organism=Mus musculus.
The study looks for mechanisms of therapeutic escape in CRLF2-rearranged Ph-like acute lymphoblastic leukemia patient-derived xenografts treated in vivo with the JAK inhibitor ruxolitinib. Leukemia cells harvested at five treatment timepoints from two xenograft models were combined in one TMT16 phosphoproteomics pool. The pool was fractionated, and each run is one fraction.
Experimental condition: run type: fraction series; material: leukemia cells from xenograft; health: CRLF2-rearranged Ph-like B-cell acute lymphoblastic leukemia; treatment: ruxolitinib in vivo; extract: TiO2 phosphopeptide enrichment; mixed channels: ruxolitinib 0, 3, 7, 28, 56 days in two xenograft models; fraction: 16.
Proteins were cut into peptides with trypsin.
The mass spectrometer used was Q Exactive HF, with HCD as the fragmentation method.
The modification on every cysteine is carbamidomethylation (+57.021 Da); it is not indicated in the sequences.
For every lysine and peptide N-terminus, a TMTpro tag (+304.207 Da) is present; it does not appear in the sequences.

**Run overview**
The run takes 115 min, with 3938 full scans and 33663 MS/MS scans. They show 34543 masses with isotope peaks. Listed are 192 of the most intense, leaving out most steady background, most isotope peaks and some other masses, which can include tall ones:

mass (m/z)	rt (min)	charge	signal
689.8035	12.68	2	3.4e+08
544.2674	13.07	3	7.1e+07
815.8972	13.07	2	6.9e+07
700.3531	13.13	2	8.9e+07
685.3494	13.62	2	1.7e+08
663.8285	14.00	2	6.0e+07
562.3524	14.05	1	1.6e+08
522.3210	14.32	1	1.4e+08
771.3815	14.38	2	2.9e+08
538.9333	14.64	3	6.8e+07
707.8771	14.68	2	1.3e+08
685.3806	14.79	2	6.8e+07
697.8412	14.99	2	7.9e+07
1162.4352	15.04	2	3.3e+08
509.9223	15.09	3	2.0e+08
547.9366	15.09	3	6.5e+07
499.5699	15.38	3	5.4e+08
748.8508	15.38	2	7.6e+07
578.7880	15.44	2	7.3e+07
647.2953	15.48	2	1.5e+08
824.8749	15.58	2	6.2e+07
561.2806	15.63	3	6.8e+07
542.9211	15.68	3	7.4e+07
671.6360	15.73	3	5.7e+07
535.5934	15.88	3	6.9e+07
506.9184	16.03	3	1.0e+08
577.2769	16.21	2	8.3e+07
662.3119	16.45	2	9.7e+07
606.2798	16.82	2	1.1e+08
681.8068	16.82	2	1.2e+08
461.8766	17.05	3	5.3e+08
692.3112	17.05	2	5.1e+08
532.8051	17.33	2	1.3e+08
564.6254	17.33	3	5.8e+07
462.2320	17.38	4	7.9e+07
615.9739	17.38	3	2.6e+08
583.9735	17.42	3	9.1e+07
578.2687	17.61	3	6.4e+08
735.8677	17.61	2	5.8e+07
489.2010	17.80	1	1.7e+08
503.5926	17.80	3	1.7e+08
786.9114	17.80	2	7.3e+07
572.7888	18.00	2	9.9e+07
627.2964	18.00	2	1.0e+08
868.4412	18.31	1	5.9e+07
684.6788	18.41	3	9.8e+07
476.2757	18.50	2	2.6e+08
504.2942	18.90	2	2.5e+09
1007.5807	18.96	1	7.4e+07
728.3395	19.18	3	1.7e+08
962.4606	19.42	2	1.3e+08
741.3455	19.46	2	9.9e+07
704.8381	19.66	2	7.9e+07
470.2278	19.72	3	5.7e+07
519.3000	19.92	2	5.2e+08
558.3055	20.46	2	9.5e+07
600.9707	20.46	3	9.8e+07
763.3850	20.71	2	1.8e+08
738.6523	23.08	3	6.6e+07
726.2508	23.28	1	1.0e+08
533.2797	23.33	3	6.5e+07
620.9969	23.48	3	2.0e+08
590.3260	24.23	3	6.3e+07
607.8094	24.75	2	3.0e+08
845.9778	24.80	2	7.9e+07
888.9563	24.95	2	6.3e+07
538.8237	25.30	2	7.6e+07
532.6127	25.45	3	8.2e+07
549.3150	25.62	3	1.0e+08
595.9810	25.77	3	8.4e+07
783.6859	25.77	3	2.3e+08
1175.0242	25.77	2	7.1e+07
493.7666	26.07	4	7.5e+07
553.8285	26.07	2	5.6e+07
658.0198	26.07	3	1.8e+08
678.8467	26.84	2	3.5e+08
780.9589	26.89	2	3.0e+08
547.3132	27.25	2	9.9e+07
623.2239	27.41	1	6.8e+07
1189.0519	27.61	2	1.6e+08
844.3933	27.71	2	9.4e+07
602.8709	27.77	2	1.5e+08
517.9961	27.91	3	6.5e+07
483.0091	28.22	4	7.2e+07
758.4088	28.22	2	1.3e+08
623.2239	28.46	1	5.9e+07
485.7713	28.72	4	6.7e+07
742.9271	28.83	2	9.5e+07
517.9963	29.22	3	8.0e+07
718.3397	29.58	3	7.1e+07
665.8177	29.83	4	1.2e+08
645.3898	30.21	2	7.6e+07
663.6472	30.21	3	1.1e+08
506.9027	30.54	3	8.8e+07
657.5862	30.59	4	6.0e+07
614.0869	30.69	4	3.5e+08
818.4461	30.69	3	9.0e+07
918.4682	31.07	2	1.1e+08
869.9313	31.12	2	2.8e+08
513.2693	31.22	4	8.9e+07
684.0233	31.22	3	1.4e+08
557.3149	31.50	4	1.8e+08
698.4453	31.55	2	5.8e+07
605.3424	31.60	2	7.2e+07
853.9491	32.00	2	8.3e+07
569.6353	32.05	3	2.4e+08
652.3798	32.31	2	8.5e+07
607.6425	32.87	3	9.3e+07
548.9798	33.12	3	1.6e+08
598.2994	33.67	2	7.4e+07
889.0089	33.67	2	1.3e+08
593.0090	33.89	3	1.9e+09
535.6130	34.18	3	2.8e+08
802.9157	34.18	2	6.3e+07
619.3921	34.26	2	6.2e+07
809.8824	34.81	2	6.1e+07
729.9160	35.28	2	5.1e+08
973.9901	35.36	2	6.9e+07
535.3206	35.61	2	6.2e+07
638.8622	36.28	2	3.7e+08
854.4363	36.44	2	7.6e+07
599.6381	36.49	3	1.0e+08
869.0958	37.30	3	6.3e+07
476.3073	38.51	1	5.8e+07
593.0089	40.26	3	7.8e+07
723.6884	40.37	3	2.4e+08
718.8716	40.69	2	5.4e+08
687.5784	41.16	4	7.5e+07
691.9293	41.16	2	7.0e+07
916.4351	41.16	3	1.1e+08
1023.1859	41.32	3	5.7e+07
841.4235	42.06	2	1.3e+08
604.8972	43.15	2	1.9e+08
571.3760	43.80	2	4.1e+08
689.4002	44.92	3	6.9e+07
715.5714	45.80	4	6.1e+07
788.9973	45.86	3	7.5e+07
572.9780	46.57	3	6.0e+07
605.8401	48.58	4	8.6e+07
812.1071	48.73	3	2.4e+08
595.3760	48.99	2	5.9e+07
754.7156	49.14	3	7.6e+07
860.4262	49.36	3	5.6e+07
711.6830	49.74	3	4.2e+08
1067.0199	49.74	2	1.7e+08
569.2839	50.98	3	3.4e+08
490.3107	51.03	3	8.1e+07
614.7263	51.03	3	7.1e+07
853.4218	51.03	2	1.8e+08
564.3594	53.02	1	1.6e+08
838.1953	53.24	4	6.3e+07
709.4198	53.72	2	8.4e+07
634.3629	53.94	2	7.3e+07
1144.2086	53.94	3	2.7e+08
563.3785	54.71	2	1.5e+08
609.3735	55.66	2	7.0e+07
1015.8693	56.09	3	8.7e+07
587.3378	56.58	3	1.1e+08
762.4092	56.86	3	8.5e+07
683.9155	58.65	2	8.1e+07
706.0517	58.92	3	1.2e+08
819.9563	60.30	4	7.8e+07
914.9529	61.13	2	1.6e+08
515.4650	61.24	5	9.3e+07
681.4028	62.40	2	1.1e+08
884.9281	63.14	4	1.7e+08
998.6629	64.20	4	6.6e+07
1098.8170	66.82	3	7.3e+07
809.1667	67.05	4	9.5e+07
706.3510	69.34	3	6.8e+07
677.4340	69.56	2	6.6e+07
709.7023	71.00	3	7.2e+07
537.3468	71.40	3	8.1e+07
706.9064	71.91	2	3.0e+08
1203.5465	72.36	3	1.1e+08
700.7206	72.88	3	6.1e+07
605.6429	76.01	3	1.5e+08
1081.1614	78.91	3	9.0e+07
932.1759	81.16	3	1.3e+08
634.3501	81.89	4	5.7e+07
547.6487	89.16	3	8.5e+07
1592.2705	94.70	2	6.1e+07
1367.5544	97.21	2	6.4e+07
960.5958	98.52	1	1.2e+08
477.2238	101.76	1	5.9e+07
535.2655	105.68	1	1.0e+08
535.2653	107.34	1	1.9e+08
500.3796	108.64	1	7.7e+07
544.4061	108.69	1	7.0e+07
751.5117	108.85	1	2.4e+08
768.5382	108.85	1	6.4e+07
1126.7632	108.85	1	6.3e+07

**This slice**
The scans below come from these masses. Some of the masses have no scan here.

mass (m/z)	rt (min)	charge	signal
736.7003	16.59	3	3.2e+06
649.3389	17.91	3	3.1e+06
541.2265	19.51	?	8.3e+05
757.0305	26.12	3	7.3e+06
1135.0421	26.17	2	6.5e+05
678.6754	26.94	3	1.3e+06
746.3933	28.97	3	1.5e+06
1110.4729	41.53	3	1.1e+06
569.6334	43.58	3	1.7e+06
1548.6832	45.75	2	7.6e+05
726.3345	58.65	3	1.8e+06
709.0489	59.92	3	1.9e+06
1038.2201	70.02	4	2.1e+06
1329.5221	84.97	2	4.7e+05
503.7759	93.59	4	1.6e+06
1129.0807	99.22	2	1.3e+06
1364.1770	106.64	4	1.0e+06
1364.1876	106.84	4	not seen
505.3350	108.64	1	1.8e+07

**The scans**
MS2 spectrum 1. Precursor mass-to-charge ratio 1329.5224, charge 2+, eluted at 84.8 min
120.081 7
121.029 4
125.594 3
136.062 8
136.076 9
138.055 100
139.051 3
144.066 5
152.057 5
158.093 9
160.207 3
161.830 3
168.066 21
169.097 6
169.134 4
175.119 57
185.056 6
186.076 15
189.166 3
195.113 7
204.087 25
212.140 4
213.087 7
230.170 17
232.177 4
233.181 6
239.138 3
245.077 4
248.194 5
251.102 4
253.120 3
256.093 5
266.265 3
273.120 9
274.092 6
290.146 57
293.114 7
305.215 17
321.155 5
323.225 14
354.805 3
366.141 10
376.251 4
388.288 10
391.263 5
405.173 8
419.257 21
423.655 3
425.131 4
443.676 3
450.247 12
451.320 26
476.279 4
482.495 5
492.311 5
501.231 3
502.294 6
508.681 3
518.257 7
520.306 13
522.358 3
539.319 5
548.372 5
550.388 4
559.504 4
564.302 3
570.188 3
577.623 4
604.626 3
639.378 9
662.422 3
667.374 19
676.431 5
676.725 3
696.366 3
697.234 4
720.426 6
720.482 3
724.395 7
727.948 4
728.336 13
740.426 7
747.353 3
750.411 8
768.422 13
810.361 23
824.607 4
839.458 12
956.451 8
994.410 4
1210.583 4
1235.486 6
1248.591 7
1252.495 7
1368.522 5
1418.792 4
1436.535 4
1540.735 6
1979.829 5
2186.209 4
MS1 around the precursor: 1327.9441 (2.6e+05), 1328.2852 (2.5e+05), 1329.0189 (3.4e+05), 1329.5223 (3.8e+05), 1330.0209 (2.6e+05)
What each peak is:
m/z 175.12: y(1)+
m/z 290.15: y(2)+
m/z 405.17: y(3)+
m/z 518.26: y(4)+
m/z 810.36: y(6)+
m/z 419.26: b(1)+
m/z 520.31: b(2)+
m/z 667.37: b(3)+
m/z 768.42: b(4)+
m/z 839.46: b(5)+
m/z 158.09: y(1)-NH3+
m/z 273.12: y(2)-NH3+
m/z 501.23: y(4)-NH3+
m/z 994.41: y(8)-H3PO4+
m/z 502.29: b(2)-H2O+
m/z 750.41: b(4)-H2O+
m/z 391.26: a(1)+
m/z 492.31: a(2)+
m/z 639.38: a(3)+
m/z 740.43: a(4)+
m/z 120.08: imm. F
m/z 136.08: imm. Y
m/z 305.22: whole tag
Putative peptide: NTFTAWS[Phospho]EEDS[Phospho]DYEIDDR isolated at M+1
ID confidence: firm
Lower-ranked matches: none

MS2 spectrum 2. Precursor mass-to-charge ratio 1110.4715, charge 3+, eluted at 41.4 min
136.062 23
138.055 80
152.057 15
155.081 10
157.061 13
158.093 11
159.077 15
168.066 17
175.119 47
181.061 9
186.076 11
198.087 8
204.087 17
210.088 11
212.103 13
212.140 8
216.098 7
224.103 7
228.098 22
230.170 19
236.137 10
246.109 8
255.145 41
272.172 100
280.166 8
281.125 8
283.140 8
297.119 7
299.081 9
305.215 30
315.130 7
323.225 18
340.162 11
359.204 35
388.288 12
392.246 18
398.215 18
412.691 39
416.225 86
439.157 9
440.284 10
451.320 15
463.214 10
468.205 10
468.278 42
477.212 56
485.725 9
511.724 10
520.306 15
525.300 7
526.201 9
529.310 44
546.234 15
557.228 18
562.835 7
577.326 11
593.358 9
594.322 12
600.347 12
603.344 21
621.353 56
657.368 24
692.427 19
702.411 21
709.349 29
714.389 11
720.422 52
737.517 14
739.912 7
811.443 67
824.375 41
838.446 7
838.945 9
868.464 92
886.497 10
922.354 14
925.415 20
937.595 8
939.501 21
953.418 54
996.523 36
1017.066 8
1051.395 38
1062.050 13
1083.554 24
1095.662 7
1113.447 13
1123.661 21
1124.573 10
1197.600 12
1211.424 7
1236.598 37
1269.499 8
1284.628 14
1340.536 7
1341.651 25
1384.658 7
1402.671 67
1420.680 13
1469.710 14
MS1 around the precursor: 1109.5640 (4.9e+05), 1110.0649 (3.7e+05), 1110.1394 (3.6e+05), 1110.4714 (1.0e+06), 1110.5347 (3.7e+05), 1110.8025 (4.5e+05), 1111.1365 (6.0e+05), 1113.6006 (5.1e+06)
What each peak is:
m/z 175.12: y(1)+
m/z 272.17: y(2)+
m/z 359.20: y(3)+
m/z 416.23: y(4)+
m/z 529.31: y(5)+
m/z 600.35: y(6)+
m/z 657.37: y(7)+
m/z 714.39: y(8)+
m/z 811.44: y(9)+
m/z 868.46: y(10)+
m/z 939.50: y(11)+
m/z 996.52: y(12)+
m/z 1083.55: y(13)+
m/z 1197.60: y(14)+
m/z 1284.63: y(15)+
m/z 1341.65: y(16)+
m/z 1469.71: y(18)+
m/z 468.28: b(1)+
m/z 525.30: b(2)+
m/z 922.35: b(5)+
m/z 1051.40: b(6)+
m/z 1211.42: b(7)+
m/z 158.09: y(1)-NH3+
m/z 255.15: y(2)-NH3+
m/z 398.22: y(4)-H2O+
m/z 594.32: b(3)-H3PO4+
m/z 709.35: b(4)-H3PO4+
m/z 824.38: b(5)-H3PO4+
m/z 953.42: b(6)-H3PO4+
m/z 1113.45: b(7)-H3PO4+
m/z 440.28: a(1)+
m/z 155.08: GP internal
m/z 159.08: SA internal
m/z 198.09: SAG-H2O internal
m/z 212.10: GPG internal
m/z 216.10: SAG internal
m/z 228.10: SSA-H2O internal
m/z 246.11: SSA internal
m/z 283.14: GAGP internal
m/z 305.22: whole tag
Putative peptide: YGS[Phospho]DDECSSASASSAGAGSNSGAGPGGALGSPR isolated at M+1
ID confidence: firm
Lower-ranked matches: none

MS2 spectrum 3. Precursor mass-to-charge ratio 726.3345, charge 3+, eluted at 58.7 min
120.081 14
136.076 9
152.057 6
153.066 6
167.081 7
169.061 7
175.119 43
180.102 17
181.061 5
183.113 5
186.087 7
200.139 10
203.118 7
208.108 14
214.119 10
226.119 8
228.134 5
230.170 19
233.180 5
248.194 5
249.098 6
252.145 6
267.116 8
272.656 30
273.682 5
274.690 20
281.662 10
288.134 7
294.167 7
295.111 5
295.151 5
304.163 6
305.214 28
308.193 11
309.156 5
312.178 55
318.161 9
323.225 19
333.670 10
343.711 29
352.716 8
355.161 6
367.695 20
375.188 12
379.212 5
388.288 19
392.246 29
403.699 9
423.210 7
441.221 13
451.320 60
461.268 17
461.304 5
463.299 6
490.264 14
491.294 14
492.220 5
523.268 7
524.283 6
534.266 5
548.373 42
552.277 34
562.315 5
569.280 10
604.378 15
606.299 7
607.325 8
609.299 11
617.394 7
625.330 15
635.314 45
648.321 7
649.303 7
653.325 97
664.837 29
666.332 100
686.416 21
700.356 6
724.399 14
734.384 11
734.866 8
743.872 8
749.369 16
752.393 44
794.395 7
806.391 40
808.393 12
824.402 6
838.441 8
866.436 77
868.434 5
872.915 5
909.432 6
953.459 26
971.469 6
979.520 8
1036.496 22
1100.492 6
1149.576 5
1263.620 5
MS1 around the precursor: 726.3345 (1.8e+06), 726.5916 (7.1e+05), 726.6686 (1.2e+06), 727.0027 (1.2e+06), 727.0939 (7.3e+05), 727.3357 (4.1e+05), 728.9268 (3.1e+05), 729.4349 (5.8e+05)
What each peak is:
m/z 175.12: y(1)+
m/z 312.18: y(2)+
m/z 441.22: y(3)+
m/z 569.28: y(4)+
m/z 666.33: y(5)+
m/z 333.67: y(5)++
m/z 392.25: b(1)+
m/z 552.28: b(2)+
m/z 653.33: b(3)+
m/z 752.39: b(4)+
m/z 866.44: b(5)+
m/z 979.52: b(6)+
m/z 294.17: y(2)-H2O+
m/z 295.15: y(2)-NH3+
m/z 423.21: y(3)-H2O+
m/z 648.32: y(5)-H2O+
m/z 649.30: y(5)-NH3+
m/z 749.37: y(6)-H3PO4+
m/z 375.19: y(6)-H3PO4++
m/z 806.39: y(7)-H3PO4+
m/z 403.70: y(7)-H3PO4++
m/z 953.46: y(8)-H3PO4+
m/z 1100.49: y(9)-H3PO4+
m/z 534.27: b(2)-H2O+
m/z 635.31: b(3)-H2O+
m/z 734.38: b(4)-H2O+
m/z 524.28: a(2)+
m/z 625.33: a(3)+
m/z 724.40: a(4)+
m/z 838.44: a(5)+
m/z 200.14: NI-CO internal
m/z 214.12: VN internal
m/z 226.12: PQ internal
m/z 228.13: NI internal
m/z 267.12: M[Oxidation]F-CO internal
m/z 295.11: M[Oxidation]F internal
m/z 355.16: PQE internal
m/z 492.22: PQEH internal
m/z 120.08: imm. F
m/z 305.21: whole tag
Putative peptide: SCTVNIM[Oxidation]FGT[Phospho]PQEHR
ID confidence: firm
Lower-ranked matches: none

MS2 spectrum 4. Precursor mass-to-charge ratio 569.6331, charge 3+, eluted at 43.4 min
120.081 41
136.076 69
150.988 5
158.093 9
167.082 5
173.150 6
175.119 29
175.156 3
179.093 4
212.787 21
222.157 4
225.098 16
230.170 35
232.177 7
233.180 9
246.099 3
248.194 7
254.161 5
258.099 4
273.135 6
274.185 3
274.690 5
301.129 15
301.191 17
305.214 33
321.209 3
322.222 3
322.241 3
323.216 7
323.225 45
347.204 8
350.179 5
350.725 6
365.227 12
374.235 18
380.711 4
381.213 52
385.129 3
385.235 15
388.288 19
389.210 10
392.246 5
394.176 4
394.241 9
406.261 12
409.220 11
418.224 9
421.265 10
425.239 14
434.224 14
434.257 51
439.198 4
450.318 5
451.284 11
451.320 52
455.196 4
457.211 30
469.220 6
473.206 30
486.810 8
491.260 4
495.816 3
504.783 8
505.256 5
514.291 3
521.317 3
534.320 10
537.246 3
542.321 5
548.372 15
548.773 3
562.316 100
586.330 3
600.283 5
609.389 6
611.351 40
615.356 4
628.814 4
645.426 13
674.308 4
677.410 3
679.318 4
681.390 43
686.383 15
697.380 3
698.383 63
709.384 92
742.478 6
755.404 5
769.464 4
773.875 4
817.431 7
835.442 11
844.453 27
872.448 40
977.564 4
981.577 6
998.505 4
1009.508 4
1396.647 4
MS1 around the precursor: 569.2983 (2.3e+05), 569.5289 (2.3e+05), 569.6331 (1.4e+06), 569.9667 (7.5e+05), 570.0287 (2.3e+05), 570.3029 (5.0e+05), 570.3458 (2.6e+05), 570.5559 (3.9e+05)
What each peak is:
m/z 451.32: y(1)+
m/z 611.35: y(2)+
m/z 698.38: y(3)+
m/z 835.44: y(4)+
m/z 418.22: y(4)++
m/z 998.51: y(5)+
m/z 434.26: b(1)+
m/z 562.32: b(2)+
m/z 709.38: b(3)+
m/z 872.45: b(4)+
m/z 1009.51: b(5)+
m/z 505.26: b(5)++
m/z 548.77: b(6)++
m/z 817.43: y(4)-H2O+
m/z 409.22: y(4)-H2O++
m/z 406.26: a(1)+
m/z 534.32: a(2)+
m/z 681.39: a(3)+
m/z 844.45: a(4)+
m/z 225.10: HS internal
m/z 273.14: YH-CO internal
m/z 301.13: YH internal
m/z 385.13: HSC internal
m/z 439.20: QFY internal
m/z 120.08: imm. F
m/z 136.08: imm. Y
m/z 305.21: whole tag
Putative peptide: EQFYHSCK
ID confidence: firm
Lower-ranked matches: none

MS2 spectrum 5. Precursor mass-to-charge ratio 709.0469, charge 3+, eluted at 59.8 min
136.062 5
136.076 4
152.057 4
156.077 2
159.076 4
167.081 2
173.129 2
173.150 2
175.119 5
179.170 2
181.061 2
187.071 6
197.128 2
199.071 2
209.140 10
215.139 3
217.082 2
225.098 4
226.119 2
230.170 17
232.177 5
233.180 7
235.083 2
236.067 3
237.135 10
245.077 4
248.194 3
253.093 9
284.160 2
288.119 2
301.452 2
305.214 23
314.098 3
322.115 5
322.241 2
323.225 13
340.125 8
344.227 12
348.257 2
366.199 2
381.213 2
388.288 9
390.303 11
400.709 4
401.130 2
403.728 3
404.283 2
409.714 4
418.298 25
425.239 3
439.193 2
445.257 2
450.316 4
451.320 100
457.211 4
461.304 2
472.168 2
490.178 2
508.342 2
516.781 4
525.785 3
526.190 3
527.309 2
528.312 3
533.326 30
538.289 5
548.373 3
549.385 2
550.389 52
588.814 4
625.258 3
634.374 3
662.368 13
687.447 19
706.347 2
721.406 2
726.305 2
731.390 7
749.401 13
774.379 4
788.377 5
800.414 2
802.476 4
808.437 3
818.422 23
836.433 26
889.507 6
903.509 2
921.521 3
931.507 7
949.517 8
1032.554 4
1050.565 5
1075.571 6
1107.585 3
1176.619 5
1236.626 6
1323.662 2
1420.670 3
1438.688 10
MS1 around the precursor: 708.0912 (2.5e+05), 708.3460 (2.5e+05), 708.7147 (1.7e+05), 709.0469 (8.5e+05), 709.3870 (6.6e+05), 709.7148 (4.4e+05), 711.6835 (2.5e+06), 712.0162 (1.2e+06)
What each peak is:
m/z 451.32: y(1)+
m/z 550.39: y(2)+
m/z 687.45: y(3)+
m/z 344.23: y(3)++
m/z 802.48: y(4)+
m/z 889.51: y(5)+
m/z 445.26: y(5)++
m/z 1075.57: y(7)+
m/z 538.29: y(7)++
m/z 1176.62: y(8)+
m/z 588.81: y(8)++
m/z 418.30: b(1)+
m/z 533.33: b(2)+
m/z 662.37: b(3)+
m/z 749.40: b(4)+
m/z 836.43: b(5)+
m/z 949.52: b(6)+
m/z 1050.57: b(7)+
m/z 1107.59: b(8)+
m/z 1236.63: b(9)+
m/z 1323.66: b(10)+
m/z 1438.69: b(11)+
m/z 788.38: b(12)++
m/z 731.39: b(4)-H2O+
m/z 818.42: b(5)-H2O+
m/z 931.51: b(6)-H2O+
m/z 1032.55: b(7)-H2O+
m/z 1420.67: b(11)-H2O+
m/z 390.30: a(1)+
m/z 634.37: a(3)+
m/z 721.41: a(4)+
m/z 808.44: a(5)+
m/z 921.52: a(6)+
m/z 159.08: TG internal
m/z 187.07: GE internal
m/z 197.13: LT-H2O internal
m/z 199.07: ES-H2O internal
m/z 209.14: HV-CO internal
m/z 215.14: LT internal
m/z 217.08: ES internal
m/z 225.10: DH-CO internal
m/z 237.14: HV internal
m/z 245.08: DE internal
m/z 253.09: DH internal
m/z 288.12: TGE internal
m/z 322.12: SDH-H2O internal
m/z 340.13: SDH internal
m/z 439.19: SDHV internal
m/z 305.21: whole tag
Putative peptide: IDESSLTGESDHVK
ID confidence: firm
Lower-ranked matches: none

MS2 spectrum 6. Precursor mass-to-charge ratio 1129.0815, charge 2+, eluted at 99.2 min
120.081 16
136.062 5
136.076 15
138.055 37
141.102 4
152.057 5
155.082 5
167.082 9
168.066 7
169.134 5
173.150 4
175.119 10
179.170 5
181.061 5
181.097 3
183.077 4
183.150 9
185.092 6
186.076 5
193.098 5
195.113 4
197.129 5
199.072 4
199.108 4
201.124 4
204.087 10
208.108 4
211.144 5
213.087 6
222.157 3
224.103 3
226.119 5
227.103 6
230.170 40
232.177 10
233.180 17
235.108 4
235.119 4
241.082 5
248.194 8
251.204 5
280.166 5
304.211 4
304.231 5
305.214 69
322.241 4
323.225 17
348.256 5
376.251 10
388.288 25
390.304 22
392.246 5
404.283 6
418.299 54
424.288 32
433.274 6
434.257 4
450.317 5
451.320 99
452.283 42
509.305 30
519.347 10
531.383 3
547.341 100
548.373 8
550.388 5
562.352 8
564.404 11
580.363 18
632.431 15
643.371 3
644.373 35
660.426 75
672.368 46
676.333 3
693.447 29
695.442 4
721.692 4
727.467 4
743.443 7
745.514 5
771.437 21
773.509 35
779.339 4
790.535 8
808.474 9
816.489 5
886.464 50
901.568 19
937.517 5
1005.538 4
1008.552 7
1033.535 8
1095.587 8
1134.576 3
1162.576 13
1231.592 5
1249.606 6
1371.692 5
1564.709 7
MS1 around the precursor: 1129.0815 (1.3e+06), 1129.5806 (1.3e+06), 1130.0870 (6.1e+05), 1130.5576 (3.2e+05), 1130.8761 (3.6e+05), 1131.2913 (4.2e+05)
What each peak is:
m/z 451.32: y(1)+
m/z 580.36: y(2)+
m/z 693.45: y(3)+
m/z 808.47: y(4)+
m/z 937.52: y(5)+
m/z 1008.55: y(6)+
m/z 1095.59: y(7)+
m/z 1371.69: y(9)+
m/z 452.28: b(1)+
m/z 509.31: b(2)+
m/z 672.37: b(3)+
m/z 771.44: b(4)+
m/z 886.46: b(5)+
m/z 1033.54: b(6)+
m/z 1162.58: b(7)+
m/z 1249.61: b(8)+
m/z 1564.71: b(11)+
m/z 562.35: y(2)-H2O+
m/z 1231.59: b(8)-H2O+
m/z 424.29: a(1)+
m/z 644.37: a(3)+
m/z 743.44: a(4)+
m/z 1005.54: a(6)+
m/z 1134.58: a(7)+
m/z 120.08: imm. F
m/z 136.08: imm. Y
m/z 305.21: whole tag
Putative peptide: FGYVDFESAEDLEK
ID confidence: firm
Lower-ranked matches: none

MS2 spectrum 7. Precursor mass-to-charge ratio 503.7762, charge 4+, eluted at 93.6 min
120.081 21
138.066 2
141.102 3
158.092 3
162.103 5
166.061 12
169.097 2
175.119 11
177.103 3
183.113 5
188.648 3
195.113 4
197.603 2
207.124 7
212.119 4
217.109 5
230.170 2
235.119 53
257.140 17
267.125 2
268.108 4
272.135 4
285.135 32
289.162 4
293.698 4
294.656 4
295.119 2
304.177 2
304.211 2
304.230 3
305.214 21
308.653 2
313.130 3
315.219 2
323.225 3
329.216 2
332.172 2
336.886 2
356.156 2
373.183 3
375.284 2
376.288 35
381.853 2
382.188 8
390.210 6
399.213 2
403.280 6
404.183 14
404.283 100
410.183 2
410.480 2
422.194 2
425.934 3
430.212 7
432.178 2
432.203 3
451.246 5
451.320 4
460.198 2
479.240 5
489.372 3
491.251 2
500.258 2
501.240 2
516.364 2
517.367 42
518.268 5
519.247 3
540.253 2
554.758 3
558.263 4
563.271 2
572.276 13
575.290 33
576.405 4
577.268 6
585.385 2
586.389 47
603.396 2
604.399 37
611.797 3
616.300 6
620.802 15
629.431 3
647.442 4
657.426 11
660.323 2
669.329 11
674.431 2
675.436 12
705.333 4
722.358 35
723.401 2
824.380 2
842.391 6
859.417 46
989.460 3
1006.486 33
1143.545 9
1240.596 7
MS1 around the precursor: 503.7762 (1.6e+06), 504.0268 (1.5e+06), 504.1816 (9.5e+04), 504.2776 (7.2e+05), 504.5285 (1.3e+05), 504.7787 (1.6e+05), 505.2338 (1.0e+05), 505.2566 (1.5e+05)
What each peak is:
m/z 175.12: y(1)+
m/z 289.16: y(2)+
m/z 390.21: y(3)+
m/z 518.27: y(4)+
m/z 575.29: y(5)+
m/z 722.36: y(6)+
m/z 859.42: y(7)+
m/z 430.21: y(7)++
m/z 1006.49: y(8)+
m/z 1143.55: y(9)+
m/z 572.28: y(9)++
m/z 381.85: y(9)+++
m/z 1240.60: y(10)+
m/z 620.80: y(10)++
m/z 669.33: y(11)++
m/z 404.28: b(1)+
m/z 517.37: b(2)+
m/z 604.40: b(3)+
m/z 675.44: b(4)+
m/z 158.09: y(1)-NH3+
m/z 272.14: y(2)-NH3+
m/z 373.18: y(3)-NH3+
m/z 500.26: y(4)-H2O+
m/z 501.24: y(4)-NH3+
m/z 558.26: y(5)-NH3+
m/z 705.33: y(6)-NH3+
m/z 842.39: y(7)-NH3+
m/z 989.46: y(8)-NH3+
m/z 563.27: y(9)-H2O++
m/z 611.80: y(10)-H2O++
m/z 660.32: y(11)-H2O++
m/z 586.39: b(3)-H2O+
m/z 657.43: b(4)-H2O+
m/z 376.29: a(1)+
m/z 489.37: a(2)+
m/z 576.41: a(3)+
m/z 647.44: a(4)+
m/z 141.10: AP-CO internal
m/z 169.10: AP internal
m/z 195.11: PP internal
m/z 207.12: PH-CO internal
m/z 235.12: PH internal
m/z 257.14: HF-CO internal
m/z 285.14: HF internal
m/z 332.17: PPH internal
m/z 382.19: PHF internal
m/z 422.19: HFH internal
m/z 432.20: FHF internal
m/z 479.24: PPHF internal
m/z 519.25: PHFH internal
m/z 616.30: PPHFH internal
m/z 120.08: imm. F
m/z 305.21: whole tag
Putative peptide: VLSAPPHFHFGQTNR
ID confidence: firm
Lower-ranked matches: none

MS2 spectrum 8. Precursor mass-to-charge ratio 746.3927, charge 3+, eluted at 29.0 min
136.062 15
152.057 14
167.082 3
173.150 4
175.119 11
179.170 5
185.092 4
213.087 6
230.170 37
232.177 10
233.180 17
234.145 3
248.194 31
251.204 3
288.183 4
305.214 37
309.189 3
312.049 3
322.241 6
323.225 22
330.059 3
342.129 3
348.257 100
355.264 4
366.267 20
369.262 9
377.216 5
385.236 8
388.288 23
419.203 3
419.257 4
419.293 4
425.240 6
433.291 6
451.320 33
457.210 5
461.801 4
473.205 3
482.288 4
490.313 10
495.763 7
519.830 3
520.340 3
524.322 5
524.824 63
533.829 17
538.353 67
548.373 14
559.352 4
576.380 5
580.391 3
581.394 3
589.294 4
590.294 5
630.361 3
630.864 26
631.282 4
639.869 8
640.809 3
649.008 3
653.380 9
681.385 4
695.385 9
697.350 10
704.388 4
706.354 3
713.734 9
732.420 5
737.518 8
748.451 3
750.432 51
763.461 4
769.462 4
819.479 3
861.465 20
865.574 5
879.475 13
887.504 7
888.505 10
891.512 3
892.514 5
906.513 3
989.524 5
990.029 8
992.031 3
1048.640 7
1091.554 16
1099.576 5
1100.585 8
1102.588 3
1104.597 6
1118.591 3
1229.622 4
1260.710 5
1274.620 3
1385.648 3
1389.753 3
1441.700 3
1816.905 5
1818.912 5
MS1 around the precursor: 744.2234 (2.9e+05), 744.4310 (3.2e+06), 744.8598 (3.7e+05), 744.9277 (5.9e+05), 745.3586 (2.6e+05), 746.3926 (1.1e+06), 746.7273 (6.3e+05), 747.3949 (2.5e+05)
What each peak is:
m/z 451.32: y(1)+
m/z 538.35: y(2)+
m/z 653.38: y(3)+
m/z 750.43: y(4)+
m/z 879.48: y(5)+
m/z 1091.55: y(7)+
m/z 737.52: b(1)+
m/z 369.26: b(1)++
m/z 865.57: b(2)+
m/z 433.29: b(2)++
m/z 461.80: b(3)++
m/z 490.31: b(4)++
m/z 520.34: y(2)-H2O+
m/z 732.42: y(4)-H2O+
m/z 861.47: y(5)-H2O+
m/z 1274.62: y(10)-H3PO4+
m/z 1048.64: b(5)-H3PO4+
m/z 524.82: b(5)-H3PO4++
m/z 1260.71: b(7)-H3PO4+
m/z 630.86: b(7)-H3PO4++
m/z 1389.75: b(8)-H3PO4+
m/z 695.39: b(8)-H3PO4++
m/z 713.73: p-H3PO4+++
m/z 342.13: PDE internal
m/z 305.21: whole tag
Putative peptide: KQGGS[Phospho]PDEPDSK
ID confidence: firm
Lower-ranked matches: none

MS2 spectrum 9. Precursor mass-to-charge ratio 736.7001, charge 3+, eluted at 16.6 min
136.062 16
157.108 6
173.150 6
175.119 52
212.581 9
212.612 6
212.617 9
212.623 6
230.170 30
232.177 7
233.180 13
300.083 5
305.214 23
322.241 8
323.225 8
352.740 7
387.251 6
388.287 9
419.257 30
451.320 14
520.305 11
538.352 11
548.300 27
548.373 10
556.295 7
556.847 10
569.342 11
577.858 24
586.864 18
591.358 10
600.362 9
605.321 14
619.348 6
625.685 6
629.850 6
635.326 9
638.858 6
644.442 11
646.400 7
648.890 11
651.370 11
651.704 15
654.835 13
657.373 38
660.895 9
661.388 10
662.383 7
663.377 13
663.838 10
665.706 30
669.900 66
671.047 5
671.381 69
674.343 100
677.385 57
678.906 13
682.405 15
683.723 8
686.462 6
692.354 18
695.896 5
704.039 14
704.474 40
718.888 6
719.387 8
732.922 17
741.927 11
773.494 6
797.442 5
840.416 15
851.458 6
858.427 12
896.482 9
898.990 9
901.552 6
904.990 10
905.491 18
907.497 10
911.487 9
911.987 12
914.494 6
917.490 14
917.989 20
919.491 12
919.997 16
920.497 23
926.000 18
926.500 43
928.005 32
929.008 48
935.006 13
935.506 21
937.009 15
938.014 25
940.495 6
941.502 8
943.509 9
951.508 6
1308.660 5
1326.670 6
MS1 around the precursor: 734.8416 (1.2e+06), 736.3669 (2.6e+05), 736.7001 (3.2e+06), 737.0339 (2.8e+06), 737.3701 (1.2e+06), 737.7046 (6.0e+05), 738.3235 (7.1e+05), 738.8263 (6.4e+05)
What each peak is:
m/z 175.12: y(1)+
m/z 704.47: y(3)+
m/z 352.74: y(3)++
m/z 718.89: y(9)++
m/z 419.26: b(1)+
m/z 548.30: b(2)+
m/z 605.32: b(3)+
m/z 157.11: y(1)-H2O+
m/z 686.46: y(3)-H2O+
m/z 773.49: y(4)-H3PO4+
m/z 387.25: y(4)-H3PO4++
m/z 901.55: y(5)-H3PO4+
m/z 577.86: y(7)-H3PO4++
m/z 669.90: y(9)-H3PO4++
m/z 674.34: b(4)-H3PO4+
m/z 858.43: b(6)-H3PO4+
m/z 556.30: b(8)-H3PO4++
m/z 520.31: a(2)+
m/z 704.04: p-H3PO4+++
m/z 305.21: whole tag
m/z 719.39: y(9)++ isotope
Putative peptide: NEGS[Phospho]PSPRQS[Phospho]PKR
ID confidence: good
Lower-ranked matches: NEGSPS[Phospho]PRQS[Phospho]PKR (speculative)
The fragments leave the site open.

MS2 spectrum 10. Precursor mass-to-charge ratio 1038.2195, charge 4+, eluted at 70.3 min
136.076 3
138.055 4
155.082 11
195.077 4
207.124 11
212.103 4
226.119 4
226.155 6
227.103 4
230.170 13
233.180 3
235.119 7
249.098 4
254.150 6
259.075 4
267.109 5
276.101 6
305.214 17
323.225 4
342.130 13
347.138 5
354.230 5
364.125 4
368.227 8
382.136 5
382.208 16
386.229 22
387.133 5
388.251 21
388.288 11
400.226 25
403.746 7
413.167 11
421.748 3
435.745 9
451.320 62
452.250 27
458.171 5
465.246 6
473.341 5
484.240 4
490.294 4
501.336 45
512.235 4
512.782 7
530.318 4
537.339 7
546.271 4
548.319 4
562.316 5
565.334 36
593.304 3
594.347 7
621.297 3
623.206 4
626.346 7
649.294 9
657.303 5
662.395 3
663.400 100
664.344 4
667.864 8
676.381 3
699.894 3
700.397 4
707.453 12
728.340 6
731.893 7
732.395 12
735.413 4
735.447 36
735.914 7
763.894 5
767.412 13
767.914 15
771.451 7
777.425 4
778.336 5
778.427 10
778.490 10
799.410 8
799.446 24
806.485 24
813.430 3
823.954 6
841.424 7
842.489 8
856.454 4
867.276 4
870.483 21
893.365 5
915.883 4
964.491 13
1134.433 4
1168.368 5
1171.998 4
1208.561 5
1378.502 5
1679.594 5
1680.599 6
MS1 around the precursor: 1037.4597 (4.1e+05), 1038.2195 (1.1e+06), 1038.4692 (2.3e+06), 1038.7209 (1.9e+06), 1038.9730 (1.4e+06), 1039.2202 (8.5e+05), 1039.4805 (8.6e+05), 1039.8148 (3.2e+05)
What each peak is:
m/z 451.32: y(1)+
m/z 663.40: y(3)+
m/z 778.43: y(4)+
m/z 964.49: y(6)+
m/z 1208.56: y(8)+
m/z 452.25: b(1)+
m/z 565.33: b(2)+
m/z 799.45: b(4)+
m/z 400.23: b(4)++
m/z 870.48: b(5)+
m/z 435.75: b(5)++
m/z 512.78: b(7)++
m/z 562.32: b(8)++
m/z 626.35: b(9)++
m/z 763.89: b(11)++
m/z 799.41: b(12)++
m/z 915.88: y(14)-H3PO4++
m/z 501.34: b(2)-CH4SO+
m/z 735.45: b(4)-CH4SO+
m/z 806.49: b(5)-CH4SO+
m/z 537.34: a(2)+
m/z 771.45: a(4)+
m/z 842.49: a(5)+
m/z 226.12: APG internal
m/z 254.15: PGV internal
m/z 342.13: PED internal
m/z 347.14: M[Oxidation]QA internal
m/z 364.13: HED-H2O internal
m/z 382.14: HED internal
m/z 382.21: PGVQ internal
m/z 413.17: PEDA internal
m/z 512.24: PEDAV internal
m/z 649.29: PEDAVH internal
m/z 657.30: PGVQM[Oxidation]Q internal
m/z 305.21: whole tag
Putative peptide: M[Oxidation]LPHAPGVQM[Oxidation]QAIPEDAVHEDS[Phospho]GDEDGEDPDK
ID confidence: firm
Lower-ranked matches: none

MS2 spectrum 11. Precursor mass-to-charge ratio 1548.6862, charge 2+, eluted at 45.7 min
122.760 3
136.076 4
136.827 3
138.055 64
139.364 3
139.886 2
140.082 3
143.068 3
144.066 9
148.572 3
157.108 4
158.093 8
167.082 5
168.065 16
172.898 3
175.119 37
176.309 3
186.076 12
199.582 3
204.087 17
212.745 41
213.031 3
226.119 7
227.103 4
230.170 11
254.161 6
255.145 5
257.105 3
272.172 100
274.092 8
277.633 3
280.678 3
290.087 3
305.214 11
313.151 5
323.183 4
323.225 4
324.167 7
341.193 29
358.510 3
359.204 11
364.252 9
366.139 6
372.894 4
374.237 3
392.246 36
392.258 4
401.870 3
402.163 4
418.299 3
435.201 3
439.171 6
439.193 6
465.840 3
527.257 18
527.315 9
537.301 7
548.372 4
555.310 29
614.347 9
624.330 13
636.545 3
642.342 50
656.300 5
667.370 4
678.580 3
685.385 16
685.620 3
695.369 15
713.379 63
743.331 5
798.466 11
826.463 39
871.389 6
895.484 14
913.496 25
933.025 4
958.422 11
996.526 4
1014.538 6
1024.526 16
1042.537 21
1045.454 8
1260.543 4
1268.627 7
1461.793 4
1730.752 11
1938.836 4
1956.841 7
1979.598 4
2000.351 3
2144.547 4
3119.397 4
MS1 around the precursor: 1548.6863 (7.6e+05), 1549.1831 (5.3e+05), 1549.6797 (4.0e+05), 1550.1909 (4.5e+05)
What each peak is:
m/z 175.12: y(1)+
m/z 272.17: y(2)+
m/z 439.17: y(3)+
m/z 392.25: b(1)+
m/z 555.31: b(2)+
m/z 642.34: b(3)+
m/z 713.38: b(4)+
m/z 826.46: b(5)+
m/z 913.50: b(6)+
m/z 1042.54: b(7)+
m/z 1268.63: b(9)+
m/z 157.11: y(1)-H2O+
m/z 158.09: y(1)-NH3+
m/z 254.16: y(2)-H2O+
m/z 255.15: y(2)-NH3+
m/z 341.19: y(3)-H3PO4+
m/z 527.26: y(5)-H3PO4+
m/z 656.30: y(6)-H3PO4+
m/z 743.33: y(7)-H3PO4+
m/z 871.39: y(9)-H3PO4+
m/z 958.42: y(10)-H3PO4+
m/z 1045.45: y(11)-H3PO4+
m/z 1260.54: y(13)-H3PO4+
m/z 1730.75: y(18)-H3PO4+
m/z 1956.84: y(20)-H3PO4+
m/z 537.30: b(2)-H2O+
m/z 624.33: b(3)-H2O+
m/z 695.37: b(4)-H2O+
m/z 895.48: b(6)-H2O+
m/z 1024.53: b(7)-H2O+
m/z 364.25: a(1)+
m/z 527.32: a(2)+
m/z 614.35: a(3)+
m/z 685.39: a(4)+
m/z 798.47: a(5)+
m/z 1014.54: a(7)+
m/z 226.12: PQ internal
m/z 227.10: EP internal
m/z 313.15: PQS internal
m/z 136.08: imm. Y
m/z 305.21: whole tag
Putative peptide: SYSALSEPEPQSSASQSSGASEADS[Phospho]PR
ID confidence: firm
Lower-ranked matches: none

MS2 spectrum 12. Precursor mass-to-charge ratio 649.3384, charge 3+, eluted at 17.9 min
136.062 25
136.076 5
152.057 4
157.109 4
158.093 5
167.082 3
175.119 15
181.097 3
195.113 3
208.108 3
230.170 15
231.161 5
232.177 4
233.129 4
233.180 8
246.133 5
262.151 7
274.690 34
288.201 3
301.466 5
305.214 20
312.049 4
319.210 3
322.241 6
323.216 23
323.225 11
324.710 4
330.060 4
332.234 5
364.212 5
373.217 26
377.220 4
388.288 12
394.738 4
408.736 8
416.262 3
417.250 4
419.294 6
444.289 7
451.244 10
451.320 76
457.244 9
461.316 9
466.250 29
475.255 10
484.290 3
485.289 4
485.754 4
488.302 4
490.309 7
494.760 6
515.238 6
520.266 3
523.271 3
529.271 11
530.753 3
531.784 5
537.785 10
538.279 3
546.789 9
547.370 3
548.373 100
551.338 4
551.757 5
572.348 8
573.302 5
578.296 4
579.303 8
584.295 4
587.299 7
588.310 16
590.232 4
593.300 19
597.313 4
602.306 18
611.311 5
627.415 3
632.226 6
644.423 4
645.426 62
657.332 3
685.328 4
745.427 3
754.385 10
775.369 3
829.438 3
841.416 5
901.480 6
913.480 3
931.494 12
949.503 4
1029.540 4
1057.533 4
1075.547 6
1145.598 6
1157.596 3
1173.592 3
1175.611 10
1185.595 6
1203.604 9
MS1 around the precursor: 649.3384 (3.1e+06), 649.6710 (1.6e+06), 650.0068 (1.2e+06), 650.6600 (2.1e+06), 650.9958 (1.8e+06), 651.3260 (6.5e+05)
What each peak is:
m/z 451.32: y(1)+
m/z 548.37: y(2)+
m/z 274.69: y(2)++
m/z 645.43: y(3)+
m/z 323.22: y(3)++
m/z 461.32: b(1)+
m/z 231.16: b(1)++
m/z 515.24: b(6)++
m/z 627.42: y(3)-H2O+
m/z 572.35: b(2)-NH3+
m/z 745.43: b(4)-H3PO4+
m/z 373.22: b(4)-H3PO4++
m/z 408.74: b(5)-H3PO4++
m/z 931.49: b(6)-H3PO4+
m/z 466.25: b(6)-H3PO4++
m/z 494.76: b(7)-H3PO4++
m/z 1075.55: b(8)-H3PO4+
m/z 538.28: b(8)-H3PO4++
m/z 1203.60: b(9)-H3PO4+
m/z 602.31: b(9)-H3PO4++
m/z 195.11: PP internal
m/z 305.21: whole tag
Putative peptide: RQSS[Phospho]ADGSQPPK
ID confidence: fair
Lower-ranked matches: RQS[Phospho]SADGSQPPK (speculative)
The fragments leave the site open.

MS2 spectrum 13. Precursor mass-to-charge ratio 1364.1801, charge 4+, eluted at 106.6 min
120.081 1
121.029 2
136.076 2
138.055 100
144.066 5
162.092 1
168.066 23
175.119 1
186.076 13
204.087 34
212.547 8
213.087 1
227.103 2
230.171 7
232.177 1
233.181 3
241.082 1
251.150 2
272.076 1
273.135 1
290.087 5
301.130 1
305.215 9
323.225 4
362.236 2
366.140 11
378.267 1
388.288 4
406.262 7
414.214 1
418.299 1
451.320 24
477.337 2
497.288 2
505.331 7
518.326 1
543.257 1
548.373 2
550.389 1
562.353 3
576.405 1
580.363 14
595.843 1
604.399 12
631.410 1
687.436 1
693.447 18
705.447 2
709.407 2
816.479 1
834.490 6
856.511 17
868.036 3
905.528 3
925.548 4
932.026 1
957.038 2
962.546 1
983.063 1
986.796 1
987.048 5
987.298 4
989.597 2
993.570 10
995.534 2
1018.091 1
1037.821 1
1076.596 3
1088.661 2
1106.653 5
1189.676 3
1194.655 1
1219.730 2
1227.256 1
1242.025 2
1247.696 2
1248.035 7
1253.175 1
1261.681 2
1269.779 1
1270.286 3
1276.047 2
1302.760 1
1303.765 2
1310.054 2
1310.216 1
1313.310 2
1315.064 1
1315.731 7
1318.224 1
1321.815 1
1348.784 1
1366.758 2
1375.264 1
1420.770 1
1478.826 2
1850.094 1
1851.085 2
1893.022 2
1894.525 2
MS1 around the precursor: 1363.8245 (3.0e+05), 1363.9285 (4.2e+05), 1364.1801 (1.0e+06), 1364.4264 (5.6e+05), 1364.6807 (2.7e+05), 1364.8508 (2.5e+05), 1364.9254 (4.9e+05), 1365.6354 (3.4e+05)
What each peak is:
m/z 451.32: y(1)+
m/z 580.36: y(2)+
m/z 693.45: y(3)+
m/z 856.51: y(4)+
m/z 993.57: y(5)+
m/z 497.29: y(5)++
m/z 1106.65: y(6)+
m/z 1219.73: y(7)+
m/z 1348.78: y(8)+
m/z 406.26: b(1)+
m/z 505.33: b(2)+
m/z 604.40: b(3)+
m/z 705.45: b(4)+
m/z 834.49: b(5)+
m/z 905.53: b(6)+
m/z 962.55: b(7)+
m/z 1076.60: b(8)+
m/z 1189.68: b(9)+
m/z 1302.76: b(10)+
m/z 868.04: b(11)++
m/z 1850.09: b(12)+
m/z 925.55: b(12)++
m/z 1018.09: b(14)++
m/z 1261.68: b(18)++
m/z 1318.22: b(19)++
m/z 562.35: y(2)-H2O+
m/z 687.44: b(4)-H2O+
m/z 816.48: b(5)-H2O+
m/z 1253.18: b(18)-NH3++
m/z 378.27: a(1)+
m/z 477.34: a(2)+
m/z 576.41: a(3)+
m/z 138.06: oxonium HexNAc fragment
m/z 144.07: oxonium HexNAc fragment
m/z 168.07: oxonium HexNAc-2H2O
m/z 186.08: oxonium HexNAc-H2O
m/z 204.09: oxonium HexNAc
m/z 366.14: oxonium HexHexNAc
m/z 986.80: Y1++++
m/z 1247.70: Y0+++
m/z 251.15: LH internal
m/z 273.14: HY-CO internal
m/z 301.13: HY internal
m/z 414.21: LHY internal
m/z 543.26: HYLE internal
m/z 136.08: imm. Y
m/z 305.22: whole tag
m/z 987.05: Y1++++ isotope
m/z 987.30: Y1++++ 2nd isotope
m/z 1248.04: Y0+++ isotope
m/z 1851.09: b(12)+ isotope
Putative peptide: TVVTEAGNLLKDNATQEEILHYLEK plus an N-glycan near 1712 Da; its composition is open, taking the precursor as the M+1 isotope peak
ID confidence: good
Lower-ranked matches: none

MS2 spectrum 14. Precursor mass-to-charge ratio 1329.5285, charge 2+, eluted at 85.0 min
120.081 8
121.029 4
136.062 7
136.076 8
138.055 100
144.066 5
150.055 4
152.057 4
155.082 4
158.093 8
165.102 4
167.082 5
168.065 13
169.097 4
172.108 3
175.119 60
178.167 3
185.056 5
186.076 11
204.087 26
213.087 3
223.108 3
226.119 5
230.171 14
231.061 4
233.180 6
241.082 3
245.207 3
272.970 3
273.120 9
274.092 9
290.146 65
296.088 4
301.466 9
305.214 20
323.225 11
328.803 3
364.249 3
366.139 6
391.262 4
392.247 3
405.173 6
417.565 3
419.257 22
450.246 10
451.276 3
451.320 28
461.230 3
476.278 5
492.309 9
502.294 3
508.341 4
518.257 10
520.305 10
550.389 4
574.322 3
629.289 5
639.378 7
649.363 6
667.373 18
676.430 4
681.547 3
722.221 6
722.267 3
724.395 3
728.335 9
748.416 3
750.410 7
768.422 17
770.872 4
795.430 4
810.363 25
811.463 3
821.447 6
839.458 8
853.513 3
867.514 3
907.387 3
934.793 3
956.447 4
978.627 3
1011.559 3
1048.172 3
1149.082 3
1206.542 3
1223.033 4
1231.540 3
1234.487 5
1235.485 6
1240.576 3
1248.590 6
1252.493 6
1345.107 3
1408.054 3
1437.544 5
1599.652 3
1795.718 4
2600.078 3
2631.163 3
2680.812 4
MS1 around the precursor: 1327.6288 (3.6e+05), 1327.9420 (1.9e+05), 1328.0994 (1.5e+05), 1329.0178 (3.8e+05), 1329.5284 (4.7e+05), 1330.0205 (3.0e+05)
What each peak is:
m/z 175.12: y(1)+
m/z 290.15: y(2)+
m/z 405.17: y(3)+
m/z 518.26: y(4)+
m/z 810.36: y(6)+
m/z 419.26: b(1)+
m/z 520.31: b(2)+
m/z 667.37: b(3)+
m/z 768.42: b(4)+
m/z 839.46: b(5)+
m/z 158.09: y(1)-NH3+
m/z 273.12: y(2)-NH3+
m/z 629.29: y(5)-H2O+
m/z 907.39: y(7)-H2O+
m/z 502.29: b(2)-H2O+
m/z 649.36: b(3)-H2O+
m/z 750.41: b(4)-H2O+
m/z 821.45: b(5)-H2O+
m/z 391.26: a(1)+
m/z 492.31: a(2)+
m/z 639.38: a(3)+
m/z 811.46: a(5)+
m/z 120.08: imm. F
m/z 136.08: imm. Y
m/z 305.21: whole tag
Putative peptide: NTFTAWS[Phospho]EEDS[Phospho]DYEIDDR isolated at M+1
ID confidence: good
Lower-ranked matches: none

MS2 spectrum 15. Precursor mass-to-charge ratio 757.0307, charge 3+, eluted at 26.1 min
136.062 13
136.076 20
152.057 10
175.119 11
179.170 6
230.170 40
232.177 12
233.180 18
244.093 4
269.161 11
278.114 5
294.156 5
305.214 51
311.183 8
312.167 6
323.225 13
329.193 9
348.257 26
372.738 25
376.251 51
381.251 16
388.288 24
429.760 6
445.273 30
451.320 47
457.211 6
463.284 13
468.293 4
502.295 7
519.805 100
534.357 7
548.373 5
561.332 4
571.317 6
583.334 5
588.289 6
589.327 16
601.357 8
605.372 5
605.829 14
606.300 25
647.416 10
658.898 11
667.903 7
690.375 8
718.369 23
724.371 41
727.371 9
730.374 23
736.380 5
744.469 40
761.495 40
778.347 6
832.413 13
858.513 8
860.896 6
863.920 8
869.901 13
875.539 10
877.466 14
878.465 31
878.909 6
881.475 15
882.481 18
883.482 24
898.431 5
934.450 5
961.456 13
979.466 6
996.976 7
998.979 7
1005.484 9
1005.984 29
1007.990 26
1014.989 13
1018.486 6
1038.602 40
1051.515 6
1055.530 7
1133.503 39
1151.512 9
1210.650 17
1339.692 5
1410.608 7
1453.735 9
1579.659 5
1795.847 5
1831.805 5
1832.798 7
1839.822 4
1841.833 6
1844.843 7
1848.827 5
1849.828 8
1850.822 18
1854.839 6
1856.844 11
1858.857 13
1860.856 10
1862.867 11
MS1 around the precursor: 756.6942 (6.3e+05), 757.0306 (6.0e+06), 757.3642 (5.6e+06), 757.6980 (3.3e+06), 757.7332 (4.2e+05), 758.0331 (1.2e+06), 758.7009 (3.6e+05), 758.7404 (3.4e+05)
What each peak is:
m/z 451.32: y(1)+
m/z 761.50: y(4)+
m/z 381.25: y(4)++
m/z 875.54: y(5)+
m/z 1038.60: y(6)+
m/z 519.81: y(6)++
m/z 1210.65: y(8)+
m/z 605.83: y(8)++
m/z 1339.69: y(9)+
m/z 1453.74: y(10)+
m/z 727.37: y(10)++
m/z 376.25: b(1)+
m/z 463.28: b(2)+
m/z 647.42: y(3)-NH3+
m/z 744.47: y(4)-NH3+
m/z 372.74: y(4)-NH3++
m/z 858.51: y(5)-NH3+
m/z 429.76: y(5)-NH3++
m/z 1795.85: y(14)-H3PO4+
m/z 898.43: y(14)-H3PO4++
m/z 445.27: b(2)-H2O+
m/z 502.30: b(3)-H2O+
m/z 589.33: b(4)-H3PO4+
m/z 718.37: b(5)-H3PO4+
m/z 832.41: b(6)-H3PO4+
m/z 961.46: b(7)-H3PO4+
m/z 1018.49: b(8)-H3PO4+
m/z 1133.50: b(9)-H3PO4+
m/z 1410.61: b(11)-H3PO4+
m/z 860.90: b(14)-H3PO4++
m/z 348.26: a(1)+
m/z 724.37: p-H3PO4+++
m/z 244.09: EN internal
m/z 278.11: YN internal
m/z 311.18: PGR internal
m/z 136.08: imm. Y
m/z 305.21: whole tag
Putative peptide: ASGS[Phospho]ENEGDYNPGRK
ID confidence: good
Lower-ranked matches: AS[Phospho]GSENEGDYNPGRK (speculative)
The fragments leave the site open.

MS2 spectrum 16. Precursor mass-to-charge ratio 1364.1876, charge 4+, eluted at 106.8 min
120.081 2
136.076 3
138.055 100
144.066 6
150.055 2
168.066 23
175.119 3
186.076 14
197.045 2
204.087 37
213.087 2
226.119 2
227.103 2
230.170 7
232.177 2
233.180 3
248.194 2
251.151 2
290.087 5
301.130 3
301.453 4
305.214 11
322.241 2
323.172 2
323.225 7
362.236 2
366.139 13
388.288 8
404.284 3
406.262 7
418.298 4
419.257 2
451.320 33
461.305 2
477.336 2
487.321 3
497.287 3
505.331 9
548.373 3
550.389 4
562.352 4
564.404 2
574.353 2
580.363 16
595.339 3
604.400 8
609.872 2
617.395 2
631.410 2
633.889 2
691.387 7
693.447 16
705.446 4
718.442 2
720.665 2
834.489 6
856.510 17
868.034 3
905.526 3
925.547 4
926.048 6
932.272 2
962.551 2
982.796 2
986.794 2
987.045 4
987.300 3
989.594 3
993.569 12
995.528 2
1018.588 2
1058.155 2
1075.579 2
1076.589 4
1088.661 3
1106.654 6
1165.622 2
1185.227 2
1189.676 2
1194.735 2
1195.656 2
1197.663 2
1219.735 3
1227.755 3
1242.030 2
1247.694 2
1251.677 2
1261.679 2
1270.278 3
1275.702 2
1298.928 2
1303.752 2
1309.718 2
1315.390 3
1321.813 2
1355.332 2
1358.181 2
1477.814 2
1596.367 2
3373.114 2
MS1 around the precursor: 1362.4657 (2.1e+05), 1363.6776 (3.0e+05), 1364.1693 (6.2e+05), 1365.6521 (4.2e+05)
What each peak is:
m/z 451.32: y(1)+
m/z 580.36: y(2)+
m/z 693.45: y(3)+
m/z 856.51: y(4)+
m/z 993.57: y(5)+
m/z 497.29: y(5)++
m/z 1106.65: y(6)+
m/z 1219.74: y(7)+
m/z 1477.81: y(9)+
m/z 406.26: b(1)+
m/z 505.33: b(2)+
m/z 604.40: b(3)+
m/z 705.45: b(4)+
m/z 834.49: b(5)+
m/z 905.53: b(6)+
m/z 962.55: b(7)+
m/z 1076.59: b(8)+
m/z 1189.68: b(9)+
m/z 868.03: b(11)++
m/z 925.55: b(12)++
m/z 1261.68: b(18)++
m/z 562.35: y(2)-H2O+
m/z 487.32: b(2)-H2O+
m/z 1309.72: b(19)-NH3++
m/z 477.34: a(2)+
m/z 138.06: oxonium HexNAc fragment
m/z 144.07: oxonium HexNAc fragment
m/z 168.07: oxonium HexNAc-2H2O
m/z 186.08: oxonium HexNAc-H2O
m/z 204.09: oxonium HexNAc
m/z 366.14: oxonium HexHexNAc
m/z 986.79: Y1++++
m/z 1247.69: Y0+++
m/z 1315.39: Y1+++
m/z 251.15: LH internal
m/z 301.13: HY internal
m/z 136.08: imm. Y
m/z 305.21: whole tag
m/z 926.05: b(12)++ isotope
m/z 987.05: Y1++++ isotope
m/z 987.30: Y1++++ 2nd isotope
Putative peptide: TVVTEAGNLLKDNATQEEILHYLEK with an N-glycan of about 1712 Da, composition not settled, taking the precursor as the M+1 isotope peak
ID confidence: good
Lower-ranked matches: none

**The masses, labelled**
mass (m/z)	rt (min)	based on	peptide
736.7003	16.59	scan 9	NEGS[Phospho]PSPRQS[Phospho]PKR (site uncertain)
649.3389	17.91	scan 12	RQSS[Phospho]ADGSQPPK (site uncertain)
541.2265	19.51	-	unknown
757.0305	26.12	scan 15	ASGS[Phospho]ENEGDYNPGRK (site uncertain)
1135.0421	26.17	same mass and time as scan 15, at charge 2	ASGS[Phospho]ENEGDYNPGRK (site uncertain)
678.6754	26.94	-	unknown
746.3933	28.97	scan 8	KQGGS[Phospho]PDEPDSK
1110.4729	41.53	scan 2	YGS[Phospho]DDECSSASASSAGAGSNSGAGPGGALGSPR isolated at M+1
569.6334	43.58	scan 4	EQFYHSCK
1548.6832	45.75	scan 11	SYSALSEPEPQSSASQSSGASEADS[Phospho]PR
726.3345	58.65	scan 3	SCTVNIM[Oxidation]FGT[Phospho]PQEHR
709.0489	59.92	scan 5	IDESSLTGESDHVK
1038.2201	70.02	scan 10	M[Oxidation]LPHAPGVQM[Oxidation]QAIPEDAVHEDS[Phospho]GDEDGEDPDK
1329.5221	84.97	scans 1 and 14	NTFTAWS[Phospho]EEDS[Phospho]DYEIDDR isolated at M+1
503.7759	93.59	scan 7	VLSAPPHFHFGQTNR
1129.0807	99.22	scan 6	FGYVDFESAEDLEK
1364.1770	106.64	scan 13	TVVTEAGNLLKDNATQEEILHYLEK carrying about 1712 Da of N-glycan of unsettled composition, taking the precursor as the M+1 isotope peak
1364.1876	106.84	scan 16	TVVTEAGNLLKDNATQEEILHYLEK carrying about 1712 Da of N-glycan of unsettled composition, taking the precursor as the M+1 isotope peak
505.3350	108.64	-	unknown